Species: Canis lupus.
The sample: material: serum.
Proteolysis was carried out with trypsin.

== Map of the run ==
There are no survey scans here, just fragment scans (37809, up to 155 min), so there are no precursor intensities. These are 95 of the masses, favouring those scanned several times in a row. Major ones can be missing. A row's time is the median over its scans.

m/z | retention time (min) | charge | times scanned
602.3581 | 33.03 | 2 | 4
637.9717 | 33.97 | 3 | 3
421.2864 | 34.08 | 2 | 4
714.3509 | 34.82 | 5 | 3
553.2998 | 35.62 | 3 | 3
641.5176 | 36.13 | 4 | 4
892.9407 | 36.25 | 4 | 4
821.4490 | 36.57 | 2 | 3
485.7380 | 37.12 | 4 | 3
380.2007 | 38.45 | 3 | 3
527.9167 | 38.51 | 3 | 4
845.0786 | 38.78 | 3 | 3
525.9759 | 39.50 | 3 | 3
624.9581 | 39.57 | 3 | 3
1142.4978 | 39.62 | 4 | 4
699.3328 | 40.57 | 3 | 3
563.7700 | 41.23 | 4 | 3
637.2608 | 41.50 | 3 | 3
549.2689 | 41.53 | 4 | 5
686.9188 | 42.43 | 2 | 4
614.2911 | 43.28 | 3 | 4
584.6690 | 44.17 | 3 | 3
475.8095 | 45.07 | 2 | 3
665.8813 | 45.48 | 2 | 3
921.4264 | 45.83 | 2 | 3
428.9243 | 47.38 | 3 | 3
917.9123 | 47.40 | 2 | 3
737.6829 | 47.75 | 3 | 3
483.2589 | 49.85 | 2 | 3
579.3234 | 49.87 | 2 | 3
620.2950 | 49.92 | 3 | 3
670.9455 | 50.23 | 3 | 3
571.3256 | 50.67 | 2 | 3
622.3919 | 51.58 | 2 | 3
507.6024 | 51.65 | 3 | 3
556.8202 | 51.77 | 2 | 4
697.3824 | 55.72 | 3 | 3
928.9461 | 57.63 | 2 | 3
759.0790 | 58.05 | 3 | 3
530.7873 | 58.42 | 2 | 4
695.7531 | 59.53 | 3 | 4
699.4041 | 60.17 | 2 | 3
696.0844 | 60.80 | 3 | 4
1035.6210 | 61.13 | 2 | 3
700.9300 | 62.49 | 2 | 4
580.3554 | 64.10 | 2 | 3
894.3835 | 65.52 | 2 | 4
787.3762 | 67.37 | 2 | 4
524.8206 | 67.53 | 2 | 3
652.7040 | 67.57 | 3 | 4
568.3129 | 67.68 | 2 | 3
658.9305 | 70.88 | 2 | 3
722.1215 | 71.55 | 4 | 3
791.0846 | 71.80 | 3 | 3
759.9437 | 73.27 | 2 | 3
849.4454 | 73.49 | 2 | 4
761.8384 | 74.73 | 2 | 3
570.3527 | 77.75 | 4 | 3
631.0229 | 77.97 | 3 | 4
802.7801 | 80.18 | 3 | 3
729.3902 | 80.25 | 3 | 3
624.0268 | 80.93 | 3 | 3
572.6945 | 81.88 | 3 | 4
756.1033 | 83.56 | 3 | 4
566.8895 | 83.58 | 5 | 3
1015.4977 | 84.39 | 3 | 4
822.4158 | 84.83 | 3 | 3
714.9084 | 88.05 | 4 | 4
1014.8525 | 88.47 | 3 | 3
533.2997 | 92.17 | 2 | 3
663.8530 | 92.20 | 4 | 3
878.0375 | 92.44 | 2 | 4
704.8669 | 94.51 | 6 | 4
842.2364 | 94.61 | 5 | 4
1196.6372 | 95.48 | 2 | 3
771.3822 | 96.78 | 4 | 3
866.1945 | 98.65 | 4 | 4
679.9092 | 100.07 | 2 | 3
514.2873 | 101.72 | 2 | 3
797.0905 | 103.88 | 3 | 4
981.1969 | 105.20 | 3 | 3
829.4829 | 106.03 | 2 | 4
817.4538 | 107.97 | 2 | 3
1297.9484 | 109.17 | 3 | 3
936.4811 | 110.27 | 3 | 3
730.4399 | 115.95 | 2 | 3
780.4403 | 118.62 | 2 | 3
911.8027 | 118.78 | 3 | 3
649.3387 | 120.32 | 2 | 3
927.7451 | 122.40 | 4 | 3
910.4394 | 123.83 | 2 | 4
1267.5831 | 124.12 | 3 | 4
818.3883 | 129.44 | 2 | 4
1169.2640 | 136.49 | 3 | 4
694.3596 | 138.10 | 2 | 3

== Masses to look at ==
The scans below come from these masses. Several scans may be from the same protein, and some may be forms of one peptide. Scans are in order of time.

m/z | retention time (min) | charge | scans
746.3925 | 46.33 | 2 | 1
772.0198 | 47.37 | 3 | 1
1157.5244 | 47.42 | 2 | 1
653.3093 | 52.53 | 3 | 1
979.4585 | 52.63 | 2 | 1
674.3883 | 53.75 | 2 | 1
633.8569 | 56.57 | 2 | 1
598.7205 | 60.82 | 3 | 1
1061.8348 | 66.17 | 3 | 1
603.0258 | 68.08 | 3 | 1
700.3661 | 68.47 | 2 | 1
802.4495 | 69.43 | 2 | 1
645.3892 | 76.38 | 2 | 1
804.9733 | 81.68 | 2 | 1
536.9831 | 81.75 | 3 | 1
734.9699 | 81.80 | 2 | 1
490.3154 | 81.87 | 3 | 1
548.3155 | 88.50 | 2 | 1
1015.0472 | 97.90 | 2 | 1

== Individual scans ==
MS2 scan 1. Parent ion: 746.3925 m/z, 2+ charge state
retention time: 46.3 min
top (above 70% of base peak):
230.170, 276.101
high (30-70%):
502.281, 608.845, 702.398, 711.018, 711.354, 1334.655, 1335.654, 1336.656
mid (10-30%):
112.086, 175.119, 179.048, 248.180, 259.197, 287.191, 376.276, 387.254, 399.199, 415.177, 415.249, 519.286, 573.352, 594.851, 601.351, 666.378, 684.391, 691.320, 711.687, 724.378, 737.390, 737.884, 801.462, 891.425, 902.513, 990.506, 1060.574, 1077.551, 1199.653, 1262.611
Proposed sequence: (+229.16)-GQSVTVTGTRPC(+57.02)
Est. probability: 99%
Lower-ranked matches: none
Source protein: Complement component C7 (C7, A0A8P0T2K7)
Interpreted peaks:
| m/z | ion |
|---|---|
| 112.086 | imm(R-NH3) |
| 179.048 | y1+ |
| 230.170 | whole tag |
| 259.197 | a1+ |
| 276.101 | y2+ |
| 287.191 | b1+ |
| 387.254 | a2+ |
| 415.177 | y3-NH3+ |
| 415.249 | b2+ |
| 502.281 | b3+ |
| 573.352 | a4+ |
| 601.351 | b4+ |
| 608.845 | b10++ |
| 684.391 | b5-H2O+ |
| 691.320 | y6+ |
| 702.398 | b5+ |
| 737.390 | precursor-H2O++ |
| 737.884 | precursor-NH3++ |
| 801.462 | b6+ |
| 891.425 | y8+ |
| 902.513 | b7+ |
| 990.506 | y9+ |
| 1060.574 | b9+ |
| 1199.653 | b10-NH3+ |

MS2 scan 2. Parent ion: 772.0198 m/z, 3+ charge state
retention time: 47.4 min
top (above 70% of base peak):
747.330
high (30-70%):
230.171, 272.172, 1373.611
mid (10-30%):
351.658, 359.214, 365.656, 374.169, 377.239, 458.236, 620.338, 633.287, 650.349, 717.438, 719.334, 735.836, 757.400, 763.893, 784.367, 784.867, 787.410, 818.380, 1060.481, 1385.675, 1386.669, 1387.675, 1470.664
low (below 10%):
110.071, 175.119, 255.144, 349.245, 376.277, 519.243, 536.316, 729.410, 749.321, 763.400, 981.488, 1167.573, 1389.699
Proposed sequence: (+229.16)-EC(+57.02)NNPPPSEGGQSC(+57.02)IGEPR
Est. probability: 99%
Lower-ranked matches: none
Source protein: Complement component C7 (C7, A0A8P0T2K7)
Interpreted peaks:
| m/z | ion |
|---|---|
| 175.119 | y1+ |
| 230.171 | whole tag |
| 255.144 | y2-NH3+ |
| 272.172 | y2+ |
| 359.214 | b1+ |
| 458.236 | y4+ |
| 519.243 | b2+ |
| 633.287 | b3+ |
| 719.334 | a4+ |
| 735.836 | y14++ |
| 747.330 | b4+ |
| 784.367 | y15++ |
| 784.867 | y15++ 13C |
| 818.380 | y7+ |
| 1060.481 | y10+ |
| 1373.611 | y13+ |
| 1470.664 | y14+ |
Likely also present: (+229.16)-FWGHHNC(+57.02)K(+229.16) (2+), giving y1+ 376.277, b3+ 620.338, y3+ 650.349, b4+ 757.400, y4+ 787.410, y6+ 981.488, y7+ 1167.573

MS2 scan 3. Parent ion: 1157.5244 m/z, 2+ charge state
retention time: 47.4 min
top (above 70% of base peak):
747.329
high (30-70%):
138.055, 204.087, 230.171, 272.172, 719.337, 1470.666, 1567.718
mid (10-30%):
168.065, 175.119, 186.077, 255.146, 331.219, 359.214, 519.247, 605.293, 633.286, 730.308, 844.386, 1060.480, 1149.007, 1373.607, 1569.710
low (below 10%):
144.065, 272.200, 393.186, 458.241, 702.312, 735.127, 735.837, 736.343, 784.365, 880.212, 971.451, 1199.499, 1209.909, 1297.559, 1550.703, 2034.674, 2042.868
The same neutral mass as scan 2, at another charge and at about the same time. Recurring here: that scan's y1+, y2+, y4+, y10+, y13+, y14+, y14++ and y15++.
Proposed sequence: (+229.16)-EC(+57.02)NNPPPSEGGQSC(+57.02)IGEPR
Est. probability: 99%
Lower-ranked matches: none
Source protein: Complement component C7 (C7, A0A8P0T2K7)
Interpreted peaks:
| m/z | ion |
|---|---|
| 175.119 | y1+ |
| 230.171 | whole tag |
| 255.146 | y2-NH3+ |
| 272.172 | y2+ |
| 331.219 | a1+ |
| 359.214 | b1+ |
| 458.241 | y4+ |
| 519.247 | b2+ |
| 605.293 | a3+ |
| 633.286 | b3+ |
| 719.337 | a4+ |
| 730.308 | b4-NH3+ |
| 735.837 | y14++ |
| 736.343 | y14++ 13C |
| 747.329 | b4+ |
| 784.365 | y15++ |
| 844.386 | b5+ |
| 1060.480 | y10+ |
| 1149.007 | precursor-NH3++ |
| 1373.607 | y13+ |
| 1470.666 | y14+ |
| 1550.703 | y15-NH3+ |
| 1567.718 | y15+ |
| 2042.868 | b17+ |

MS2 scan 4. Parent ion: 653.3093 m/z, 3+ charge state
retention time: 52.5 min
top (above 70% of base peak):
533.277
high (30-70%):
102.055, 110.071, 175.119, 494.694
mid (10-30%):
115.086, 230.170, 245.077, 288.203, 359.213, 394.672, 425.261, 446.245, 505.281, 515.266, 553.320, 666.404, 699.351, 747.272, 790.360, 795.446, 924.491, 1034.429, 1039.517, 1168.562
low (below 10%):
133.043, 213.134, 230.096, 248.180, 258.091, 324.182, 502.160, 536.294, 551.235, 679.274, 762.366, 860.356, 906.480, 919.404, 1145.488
Proposed sequence: (+229.16)-ESSPC(+57.02)EDEELQHLR
Est. probability: 99%
Lower-ranked matches: none
Source protein: Complement component C7 (C7, A0A8P0T2K7)
Interpreted peaks:
| m/z | ion |
|---|---|
| 102.055 | imm(E) |
| 110.071 | imm(H) |
| 133.043 | imm(C(cam)) |
| 175.119 | y1+ |
| 213.134 | y3++ |
| 230.096 | internal-PC(+57.02)-CO |
| 230.170 | whole tag |
| 245.077 | internal-ED |
| 258.091 | internal-PC(+57.02) |
| 288.203 | y2+ |
| 359.213 | b1+ |
| 425.261 | y3+ |
| 446.245 | b2+ |
| 502.160 | internal-PC(+57.02)ED |
| 505.281 | a3+ |
| 515.266 | b3-H2O+ |
| 533.277 | b3+ |
| 536.294 | y4-NH3+ |
| 553.320 | y4+ |
| 666.404 | y5+ |
| 762.366 | a5+ |
| 790.360 | b5+ |
| 795.446 | y6+ |
| 906.480 | y7-H2O+ |
| 919.404 | b6+ |
| 924.491 | y7+ |
| 1034.429 | b7+ |
| 1039.517 | y8+ |
| 1168.562 | y9+ |

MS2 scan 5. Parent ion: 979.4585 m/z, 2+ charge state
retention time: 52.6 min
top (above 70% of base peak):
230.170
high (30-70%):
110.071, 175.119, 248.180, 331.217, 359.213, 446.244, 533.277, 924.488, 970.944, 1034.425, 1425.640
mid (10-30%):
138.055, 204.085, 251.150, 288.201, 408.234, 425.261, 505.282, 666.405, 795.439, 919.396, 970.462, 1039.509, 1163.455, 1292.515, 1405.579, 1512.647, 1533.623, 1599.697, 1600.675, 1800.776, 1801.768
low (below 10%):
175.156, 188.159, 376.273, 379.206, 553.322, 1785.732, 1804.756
Same neutral mass as scan 4, at another charge and at about the same time. Recurring here: that scan's y1+, y2+, y3+, y4+, y5+, y6+, y7+ and y8+.
Proposed sequence: (+229.16)-ESSPC(+57.02)EDEELQHLR
Est. probability: 99%
Lower-ranked matches: none
Source protein: Complement component C7 (C7, A0A8P0T2K7)
Interpreted peaks:
| m/z | ion |
|---|---|
| 110.071 | imm(H) |
| 175.119 | y1+ |
| 230.170 | whole tag |
| 251.150 | internal-HL |
| 288.201 | y2+ |
| 331.217 | a1+ |
| 359.213 | b1+ |
| 379.206 | internal-LQH |
| 408.234 | y3-NH3+ |
| 425.261 | y3+ |
| 446.244 | b2+ |
| 505.282 | a3+ |
| 533.277 | b3+ |
| 553.322 | y4+ |
| 666.405 | y5+ |
| 795.439 | y6+ |
| 919.396 | b6+ |
| 924.488 | y7+ |
| 970.462 | precursor-H2O++ |
| 970.944 | precursor-NH3++ |
| 1034.425 | b7+ |
| 1039.509 | y8+ |
| 1163.455 | b8+ |
| 1292.515 | b9+ |
| 1405.579 | b10+ |
| 1425.640 | y11+ |
| 1512.647 | y12+ |
| 1599.697 | y13+ |

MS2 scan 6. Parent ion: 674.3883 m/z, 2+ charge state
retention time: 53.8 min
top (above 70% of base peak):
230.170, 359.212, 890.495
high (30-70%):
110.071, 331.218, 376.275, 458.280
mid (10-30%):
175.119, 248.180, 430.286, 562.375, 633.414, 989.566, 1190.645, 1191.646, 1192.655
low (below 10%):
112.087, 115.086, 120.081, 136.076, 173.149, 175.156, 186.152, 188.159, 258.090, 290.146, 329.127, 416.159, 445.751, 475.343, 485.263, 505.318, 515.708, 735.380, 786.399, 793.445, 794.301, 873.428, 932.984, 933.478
Proposed sequence: (+229.16)-EVPC(+57.02)ASVK(+229.16)
Est. probability: 99%
Lower-ranked matches: none
Source protein: Complement component C7 (C7, A0A8P0T2K7)
Interpreted peaks:
| m/z | ion |
|---|---|
| 230.170 | whole tag |
| 258.090 | internal-PC(+57.02) |
| 329.127 | internal-PC(+57.02)A |
| 331.218 | a1+ |
| 359.212 | b1+ |
| 376.275 | y1+ |
| 416.159 | internal-PC(+57.02)AS |
| 430.286 | a2+ |
| 445.751 | y6++ |
| 458.280 | b2+ |
| 475.343 | y2+ |
| 562.375 | y3+ |
| 633.414 | y4+ |
| 786.399 | b5+ |
| 793.445 | y5+ |
| 873.428 | b6+ |
| 890.495 | y6+ |
| 989.566 | y7+ |

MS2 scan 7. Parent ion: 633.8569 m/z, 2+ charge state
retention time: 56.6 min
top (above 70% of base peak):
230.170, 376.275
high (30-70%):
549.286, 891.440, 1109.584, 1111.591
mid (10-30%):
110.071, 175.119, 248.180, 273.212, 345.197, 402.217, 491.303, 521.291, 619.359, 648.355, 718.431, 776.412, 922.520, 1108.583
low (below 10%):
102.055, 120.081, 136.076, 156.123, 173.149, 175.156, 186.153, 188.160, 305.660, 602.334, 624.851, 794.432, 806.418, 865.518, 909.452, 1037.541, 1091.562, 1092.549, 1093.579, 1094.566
Proposed sequence: (+229.16)-DGFVQDK(+229.16)
Est. probability: 99%
Lower-ranked matches: none
Source protein: Complement component C7 (C7, A0A8P0T2K7)
Interpreted peaks:
| m/z | ion |
|---|---|
| 120.081 | imm(F) |
| 230.170 | whole tag |
| 345.197 | b1+ |
| 376.275 | y1+ |
| 402.217 | b2+ |
| 491.303 | y2+ |
| 521.291 | a3+ |
| 549.286 | b3+ |
| 602.334 | y3-NH3+ |
| 619.359 | y3+ |
| 624.851 | precursor-H2O++ |
| 648.355 | b4+ |
| 718.431 | y4+ |
| 776.412 | b5+ |
| 891.440 | b6+ |
| 922.520 | y6+ |

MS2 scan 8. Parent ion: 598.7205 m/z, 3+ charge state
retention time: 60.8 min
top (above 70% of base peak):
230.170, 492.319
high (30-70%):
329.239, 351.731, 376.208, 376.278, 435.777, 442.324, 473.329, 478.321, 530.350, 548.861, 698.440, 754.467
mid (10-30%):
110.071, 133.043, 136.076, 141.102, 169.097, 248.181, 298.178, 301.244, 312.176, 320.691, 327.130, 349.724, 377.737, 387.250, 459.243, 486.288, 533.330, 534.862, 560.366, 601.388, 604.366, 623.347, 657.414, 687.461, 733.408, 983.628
Proposed sequence: (+229.16)-K(+229.16)DAPLIPAGPK(+229.16)
Est. probability: 99%
Lower-ranked matches: none
Source protein: Complement component C7 (C7, A0A8P0T2K7)
Interpreted peaks:
| m/z | ion |
|---|---|
| 141.102 | internal-AP-CO |
| 169.097 | internal-AP |
| 230.170 | whole tag |
| 349.724 | y5++ |
| 351.731 | b2++ |
| 376.278 | y1+ |
| 387.250 | b3++ |
| 435.777 | b4++ |
| 473.329 | y2+ |
| 492.319 | b5++ |
| 530.350 | y3+ |
| 548.861 | b6++ |
| 601.388 | y4+ |
| 604.366 | y10++ |
| 698.440 | y5+ |
| 983.628 | b5+ |

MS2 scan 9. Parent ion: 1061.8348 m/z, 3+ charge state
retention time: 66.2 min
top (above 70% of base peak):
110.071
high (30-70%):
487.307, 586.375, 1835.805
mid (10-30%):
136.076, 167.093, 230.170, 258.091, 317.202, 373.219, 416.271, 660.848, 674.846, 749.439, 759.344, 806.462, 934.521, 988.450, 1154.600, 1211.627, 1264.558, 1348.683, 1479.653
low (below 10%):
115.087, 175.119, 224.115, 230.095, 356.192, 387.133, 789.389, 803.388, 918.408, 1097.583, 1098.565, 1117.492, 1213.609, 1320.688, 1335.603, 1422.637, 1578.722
Proposed sequence: (+229.16)-SVAVYGQYGGHPC(+57.02)VGSAFETQPC(+57.02)EPTR
Est. probability: 99%
Lower-ranked matches: none
Source protein: Complement component C7 (C7, A0A8P0T2K7)
Interpreted peaks:
| m/z | ion |
|---|---|
| 110.071 | imm(H) |
| 136.076 | imm(Y) |
| 175.119 | y1+ |
| 230.095 | internal-PC(+57.02)-CO |
| 230.170 | whole tag |
| 258.091 | internal-PC(+57.02) |
| 317.202 | b1+ |
| 356.192 | y3-NH3+ |
| 373.219 | y3+ |
| 387.133 | internal-PC(+57.02)E |
| 416.271 | b2+ |
| 487.307 | b3+ |
| 586.375 | b4+ |
| 674.846 | b11++ |
| 749.439 | b5+ |
| 759.344 | y6+ |
| 803.388 | b13++ |
| 806.462 | b6+ |
| 918.408 | y16++ |
| 934.521 | b7+ |
| 988.450 | y8+ |
| 1097.583 | b8+ |
| 1117.492 | y9+ |
| 1154.600 | b9+ |
| 1211.627 | b10+ |
| 1264.558 | y10+ |
| 1320.688 | a11+ |
| 1335.603 | y11+ |
| 1348.683 | b11+ |
| 1422.637 | y12+ |
| 1479.653 | y13+ |
| 1578.722 | y14+ |
| 1835.805 | y16+ |

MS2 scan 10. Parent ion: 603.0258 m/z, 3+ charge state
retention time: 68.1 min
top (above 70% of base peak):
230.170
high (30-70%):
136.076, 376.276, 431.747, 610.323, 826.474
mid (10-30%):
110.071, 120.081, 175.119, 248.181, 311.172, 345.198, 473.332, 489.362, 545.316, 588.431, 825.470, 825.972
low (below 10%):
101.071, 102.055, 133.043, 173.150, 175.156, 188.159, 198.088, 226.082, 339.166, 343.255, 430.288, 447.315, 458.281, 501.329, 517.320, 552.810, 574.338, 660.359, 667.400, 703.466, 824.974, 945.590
Proposed sequence: (+229.16)-C(+57.02)K(+229.16)DLEDVLK(+229.16)
Est. probability: 99%
Lower-ranked matches: none
Source protein: Complement component C7 (C7, A0A8P0T2K7)
Interpreted peaks:
| m/z | ion |
|---|---|
| 102.055 | imm(E) |
| 133.043 | imm(C(cam)) |
| 230.170 | whole tag |
| 376.276 | y1+ |
| 431.747 | b3++ |
| 489.362 | y2+ |
| 552.810 | b5++ |
| 588.431 | y3+ |
| 610.323 | b6++ |
| 703.466 | y4+ |
| 945.590 | y6+ |

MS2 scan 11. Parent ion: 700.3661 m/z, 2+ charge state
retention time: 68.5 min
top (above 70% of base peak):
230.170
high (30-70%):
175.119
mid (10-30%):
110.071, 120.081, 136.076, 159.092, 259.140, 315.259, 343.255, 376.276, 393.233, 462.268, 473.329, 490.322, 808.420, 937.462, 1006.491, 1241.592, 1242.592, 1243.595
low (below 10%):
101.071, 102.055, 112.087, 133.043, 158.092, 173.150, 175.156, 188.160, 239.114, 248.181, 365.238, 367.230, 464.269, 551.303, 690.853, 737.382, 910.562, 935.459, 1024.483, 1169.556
Proposed sequence: (+229.16)-YASWAESVTR via the M+1 peak
Est. probability: 99%
Lower-ranked matches: none
Source protein: Complement component C7 (C7, A0A8P0T2K7)
Interpreted peaks:
| m/z | ion |
|---|---|
| 102.055 | imm(E) |
| 112.087 | imm(R-NH3) |
| 136.076 | imm(Y) |
| 158.092 | y1-NH3+ |
| 159.092 | imm(W) |
| 175.119 | y1+ |
| 230.170 | whole tag |
| 259.140 | y2-NH3+ |
| 365.238 | a1+ |
| 393.233 | b1+ |
| 462.268 | y4+ |
| 464.269 | b2+ |
| 551.303 | b3+ |
| 690.853 | precursor-H2O++ |
| 737.382 | b4+ |
| 808.420 | b5+ |
| 935.459 | y8+ |
| 937.462 | b6+ |
| 1006.491 | y9+ |

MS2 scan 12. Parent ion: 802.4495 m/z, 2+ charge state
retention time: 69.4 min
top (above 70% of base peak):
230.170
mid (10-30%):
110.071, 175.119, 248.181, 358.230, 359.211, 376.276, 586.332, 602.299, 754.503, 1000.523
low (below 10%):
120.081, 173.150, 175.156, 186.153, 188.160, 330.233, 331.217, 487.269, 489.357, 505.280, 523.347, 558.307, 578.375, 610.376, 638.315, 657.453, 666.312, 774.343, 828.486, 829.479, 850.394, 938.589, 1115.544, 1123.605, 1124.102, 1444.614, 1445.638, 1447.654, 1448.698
Proposed sequence: (+229.16)-EFC(+57.02)PSPPALK(+229.16)
Est. probability: 99%
Lower-ranked matches: none
Source protein: Complement component C7 (C7, A0A8P0T2K7)
Interpreted peaks:
| m/z | ion |
|---|---|
| 120.081 | imm(F) |
| 230.170 | whole tag |
| 331.217 | a1+ |
| 359.211 | b1+ |
| 376.276 | y1+ |
| 489.357 | y2+ |
| 638.315 | a3+ |
| 657.453 | y4+ |
| 666.312 | b3+ |
| 754.503 | y5+ |
| 850.394 | b5+ |
| 938.589 | y7+ |
| 1115.544 | b8+ |

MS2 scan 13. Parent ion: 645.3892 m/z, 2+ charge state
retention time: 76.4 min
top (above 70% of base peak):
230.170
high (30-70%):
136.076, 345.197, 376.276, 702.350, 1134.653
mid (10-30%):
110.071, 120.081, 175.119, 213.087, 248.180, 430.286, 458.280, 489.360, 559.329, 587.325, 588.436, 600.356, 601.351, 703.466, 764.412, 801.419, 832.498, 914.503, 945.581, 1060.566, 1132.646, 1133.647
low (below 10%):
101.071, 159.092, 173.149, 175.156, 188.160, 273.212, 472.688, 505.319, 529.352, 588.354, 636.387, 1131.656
Against scan 10, the neutral mass is about 517.29 Da lighter. Shared peaks include that scan's y1+, y2+ and y6+.
Proposed sequence: (+229.16)-DLEDVLK(+229.16)
Est. probability: 99%
Lower-ranked matches: none
Source protein: Complement component C7 (C7, A0A8P0T2K7)
Interpreted peaks:
| m/z | ion |
|---|---|
| 230.170 | whole tag |
| 345.197 | b1+ |
| 376.276 | y1+ |
| 430.286 | a2+ |
| 458.280 | b2+ |
| 489.360 | y2+ |
| 559.329 | a3+ |
| 587.325 | b3+ |
| 636.387 | precursor-H2O++ |
| 702.350 | b4+ |
| 801.419 | b5+ |
| 832.498 | y5+ |
| 914.503 | b6+ |
| 945.581 | y6+ |

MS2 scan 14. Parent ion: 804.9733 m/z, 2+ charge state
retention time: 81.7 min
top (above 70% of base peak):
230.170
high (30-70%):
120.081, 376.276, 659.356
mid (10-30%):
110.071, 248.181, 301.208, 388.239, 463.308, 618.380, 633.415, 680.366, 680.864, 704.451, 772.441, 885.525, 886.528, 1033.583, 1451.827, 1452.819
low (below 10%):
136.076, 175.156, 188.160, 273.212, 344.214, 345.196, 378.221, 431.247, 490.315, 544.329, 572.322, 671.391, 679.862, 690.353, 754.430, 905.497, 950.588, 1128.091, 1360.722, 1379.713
Proposed sequence: (+229.16)-GGSLDFVAGLSK(+229.16)
Est. probability: 99%
Lower-ranked matches: none
Source protein: Complement component C7 (C7, A0A8P0T2K7)
Interpreted peaks:
| m/z | ion |
|---|---|
| 120.081 | imm(F) |
| 230.170 | whole tag |
| 344.214 | b2+ |
| 376.276 | y1+ |
| 431.247 | b3+ |
| 463.308 | y2+ |
| 544.329 | b4+ |
| 633.415 | y4+ |
| 659.356 | b5+ |
| 704.451 | y5+ |
| 905.497 | b7+ |
| 950.588 | y7+ |

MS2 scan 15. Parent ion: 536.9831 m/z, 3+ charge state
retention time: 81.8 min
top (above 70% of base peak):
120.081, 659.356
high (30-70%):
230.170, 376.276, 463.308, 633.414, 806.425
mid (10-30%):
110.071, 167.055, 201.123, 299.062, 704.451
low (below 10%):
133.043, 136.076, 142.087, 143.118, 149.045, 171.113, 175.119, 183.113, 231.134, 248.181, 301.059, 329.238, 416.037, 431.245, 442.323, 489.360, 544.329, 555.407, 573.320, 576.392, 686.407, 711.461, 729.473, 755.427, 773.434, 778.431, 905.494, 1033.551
The same neutral mass as scan 14, in a different charge state and at about the same time. Recurring here: that scan's b3+, b4+, b5+, b7+, y1+, y2+, y4+ and y5+.
Proposed sequence: (+229.16)-GGSLDFVAGLSK(+229.16)
Est. probability: 99%
Lower-ranked matches: none
Source protein: Complement component C7 (C7, A0A8P0T2K7)
Interpreted peaks:
| m/z | ion |
|---|---|
| 120.081 | imm(F) |
| 143.118 | internal-VA-CO |
| 171.113 | internal-VA |
| 183.113 | internal-SL-H2O |
| 201.123 | internal-SL |
| 230.170 | whole tag |
| 376.276 | y1+ |
| 431.245 | b3+ |
| 463.308 | y2+ |
| 544.329 | b4+ |
| 576.392 | y3+ |
| 633.414 | y4+ |
| 659.356 | b5+ |
| 704.451 | y5+ |
| 778.431 | a6+ |
| 806.425 | b6+ |
| 905.494 | b7+ |
| 1033.551 | b9+ |

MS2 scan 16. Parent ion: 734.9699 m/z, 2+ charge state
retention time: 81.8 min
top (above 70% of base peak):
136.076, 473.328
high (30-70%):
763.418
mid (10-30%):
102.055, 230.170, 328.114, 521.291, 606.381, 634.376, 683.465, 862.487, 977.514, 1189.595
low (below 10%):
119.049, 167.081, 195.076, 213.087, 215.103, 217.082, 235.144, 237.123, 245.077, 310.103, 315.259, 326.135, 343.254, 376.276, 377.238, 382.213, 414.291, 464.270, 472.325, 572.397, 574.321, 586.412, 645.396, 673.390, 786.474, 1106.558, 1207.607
Proposed sequence: (+229.16)-IAC(+57.02)VLPPLK(+229.16)
Est. probability: 80%
Lower-ranked matches: (+229.16)-IAC(+57.02)VLPLPK(+229.16), 5%
Source protein: Complement component C7 (C7, A0A8P0T2K7), if the peptide is right
Interpreted peaks, assuming the first:
| m/z | ion |
|---|---|
| 230.170 | whole tag |
| 315.259 | a1+ |
| 343.254 | b1+ |
| 376.276 | y1+ |
| 414.291 | b2+ |
| 574.321 | b3+ |
| 586.412 | y3+ |
| 645.396 | a4+ |
| 673.390 | b4+ |
| 683.465 | y4+ |
| 786.474 | b5+ |

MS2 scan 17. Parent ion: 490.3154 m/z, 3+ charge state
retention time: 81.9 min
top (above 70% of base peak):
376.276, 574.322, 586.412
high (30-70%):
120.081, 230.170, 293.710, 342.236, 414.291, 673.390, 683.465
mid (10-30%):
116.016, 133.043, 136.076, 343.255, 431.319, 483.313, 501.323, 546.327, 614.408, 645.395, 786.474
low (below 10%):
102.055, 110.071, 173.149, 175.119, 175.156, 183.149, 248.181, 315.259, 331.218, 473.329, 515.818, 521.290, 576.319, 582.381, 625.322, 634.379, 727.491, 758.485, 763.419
Proposed sequence: (+229.16)-IAC(+57.02)VLPPLK(+229.16)
Est. probability: 99%
Lower-ranked matches: none
Source protein: Complement component C7 (C7, A0A8P0T2K7)
Interpreted peaks:
| m/z | ion |
|---|---|
| 133.043 | imm(C(cam)) |
| 230.170 | whole tag |
| 293.710 | y3++ |
| 315.259 | a1+ |
| 342.236 | y4++ |
| 343.255 | b1+ |
| 376.276 | y1+ |
| 414.291 | b2+ |
| 546.327 | a3+ |
| 574.322 | b3+ |
| 586.412 | y3+ |
| 645.395 | a4+ |
| 673.390 | b4+ |
| 683.465 | y4+ |
| 758.485 | a5+ |
| 786.474 | b5+ |

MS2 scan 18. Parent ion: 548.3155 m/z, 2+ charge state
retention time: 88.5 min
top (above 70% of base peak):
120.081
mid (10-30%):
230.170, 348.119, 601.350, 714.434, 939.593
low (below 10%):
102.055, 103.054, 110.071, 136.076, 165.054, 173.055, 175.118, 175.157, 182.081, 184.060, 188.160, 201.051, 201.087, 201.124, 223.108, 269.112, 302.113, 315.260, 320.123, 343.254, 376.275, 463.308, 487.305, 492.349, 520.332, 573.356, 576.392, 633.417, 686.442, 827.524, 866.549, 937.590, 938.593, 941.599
Proposed sequence: (+229.16)-LSGNILSY
Est. probability: 99%
Lower-ranked matches: none
Source protein: Complement component C7 (C7, A0A8P0T2K7)
Interpreted peaks:
| m/z | ion |
|---|---|
| 136.076 | imm(Y) |
| 182.081 | y1+ |
| 230.170 | whole tag |
| 269.112 | y2+ |
| 315.260 | a1+ |
| 343.254 | b1+ |
| 487.305 | b3+ |
| 573.356 | a4+ |
| 601.350 | b4+ |
| 686.442 | a5+ |
| 714.434 | b5+ |
| 827.524 | b6+ |

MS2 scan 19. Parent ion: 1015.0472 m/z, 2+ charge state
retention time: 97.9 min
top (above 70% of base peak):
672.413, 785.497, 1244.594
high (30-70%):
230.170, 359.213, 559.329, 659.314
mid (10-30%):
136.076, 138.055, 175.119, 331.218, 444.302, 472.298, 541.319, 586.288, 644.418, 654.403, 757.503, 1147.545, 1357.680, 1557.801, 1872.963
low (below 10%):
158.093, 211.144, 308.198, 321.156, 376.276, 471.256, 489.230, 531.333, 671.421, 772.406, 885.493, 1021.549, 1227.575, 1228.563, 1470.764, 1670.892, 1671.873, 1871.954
Proposed sequence: (+229.16)-ELSLLPPLYDYSAYR
Est. probability: 99%
Lower-ranked matches: none
Source protein: Complement component C7 (C7, A0A8P0T2K7)
Interpreted peaks:
| m/z | ion |
|---|---|
| 136.076 | imm(Y) |
| 158.093 | y1-NH3+ |
| 175.119 | y1+ |
| 211.144 | internal-LP |
| 230.170 | whole tag |
| 308.198 | internal-LPP |
| 321.156 | y2-NH3+ |
| 331.218 | a1+ |
| 359.213 | b1+ |
| 444.302 | a2+ |
| 472.298 | b2+ |
| 531.333 | a3+ |
| 541.319 | b3-H2O+ |
| 559.329 | b3+ |
| 586.288 | internal-PPLYD |
| 644.418 | a4+ |
| 654.403 | b4-H2O+ |
| 659.314 | y5+ |
| 672.413 | b4+ |
| 757.503 | a5+ |
| 785.497 | b5+ |
| 1147.545 | y9+ |
| 1227.575 | y10-NH3+ |
| 1244.594 | y10+ |
| 1357.680 | y11+ |
| 1470.764 | y12+ |
| 1557.801 | y13+ |
| 1670.892 | y14+ |

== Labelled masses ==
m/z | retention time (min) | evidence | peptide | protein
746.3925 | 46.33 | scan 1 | (+229.16)-GQSVTVTGTRPC(+57.02) | Complement component C7 (A0A8P0T2K7)
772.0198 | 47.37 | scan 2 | (+229.16)-EC(+57.02)NNPPPSEGGQSC(+57.02)IGEPR | Complement component C7 (A0A8P0T2K7)
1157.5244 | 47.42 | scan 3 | (+229.16)-EC(+57.02)NNPPPSEGGQSC(+57.02)IGEPR | Complement component C7 (A0A8P0T2K7)
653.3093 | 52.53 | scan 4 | (+229.16)-ESSPC(+57.02)EDEELQHLR | Complement component C7 (A0A8P0T2K7)
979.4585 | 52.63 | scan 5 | (+229.16)-ESSPC(+57.02)EDEELQHLR | Complement component C7 (A0A8P0T2K7)
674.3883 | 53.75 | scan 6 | (+229.16)-EVPC(+57.02)ASVK(+229.16) | Complement component C7 (A0A8P0T2K7)
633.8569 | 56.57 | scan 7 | (+229.16)-DGFVQDK(+229.16) | Complement component C7 (A0A8P0T2K7)
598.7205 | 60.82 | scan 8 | (+229.16)-K(+229.16)DAPLIPAGPK(+229.16) | Complement component C7 (A0A8P0T2K7)
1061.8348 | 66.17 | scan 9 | (+229.16)-SVAVYGQYGGHPC(+57.02)VGSAFETQPC(+57.02)EPTR | Complement component C7 (A0A8P0T2K7)
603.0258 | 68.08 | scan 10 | (+229.16)-C(+57.02)K(+229.16)DLEDVLK(+229.16) | Complement component C7 (A0A8P0T2K7)
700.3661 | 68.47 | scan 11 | (+229.16)-YASWAESVTR via the M+1 peak | Complement component C7 (A0A8P0T2K7)
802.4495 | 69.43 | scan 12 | (+229.16)-EFC(+57.02)PSPPALK(+229.16) | Complement component C7 (A0A8P0T2K7)
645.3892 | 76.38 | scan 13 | (+229.16)-DLEDVLK(+229.16) | Complement component C7 (A0A8P0T2K7)
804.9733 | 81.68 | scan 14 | (+229.16)-GGSLDFVAGLSK(+229.16) | Complement component C7 (A0A8P0T2K7)
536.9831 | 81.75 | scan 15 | (+229.16)-GGSLDFVAGLSK(+229.16) | Complement component C7 (A0A8P0T2K7)
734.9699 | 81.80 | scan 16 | (+229.16)-IAC(+57.02)VLPPLK(+229.16) (uncertain) | Complement component C7 (A0A8P0T2K7), if the peptide is right
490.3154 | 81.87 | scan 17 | (+229.16)-IAC(+57.02)VLPPLK(+229.16) | Complement component C7 (A0A8P0T2K7)
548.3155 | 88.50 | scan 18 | (+229.16)-LSGNILSY | Complement component C7 (A0A8P0T2K7)
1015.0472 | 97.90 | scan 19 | (+229.16)-ELSLLPPLYDYSAYR | Complement component C7 (A0A8P0T2K7)

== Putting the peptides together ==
- Scans 1, 2, 3, 4, 5, 6, 7, 8, 9, 10, 11, 12, 13, 14, 15, 17, 18 and 19: 15 peptides of Complement component C7 (C7, A0A8P0T2K7). These scans cover residues 51-77, 179-186, 279-293, 354-362, 380-391, 404-413, 431-438, 523-555, 570-586, 630-638, 692-702 and 830-841 of its 863 residues. Scan 16 may belong here too.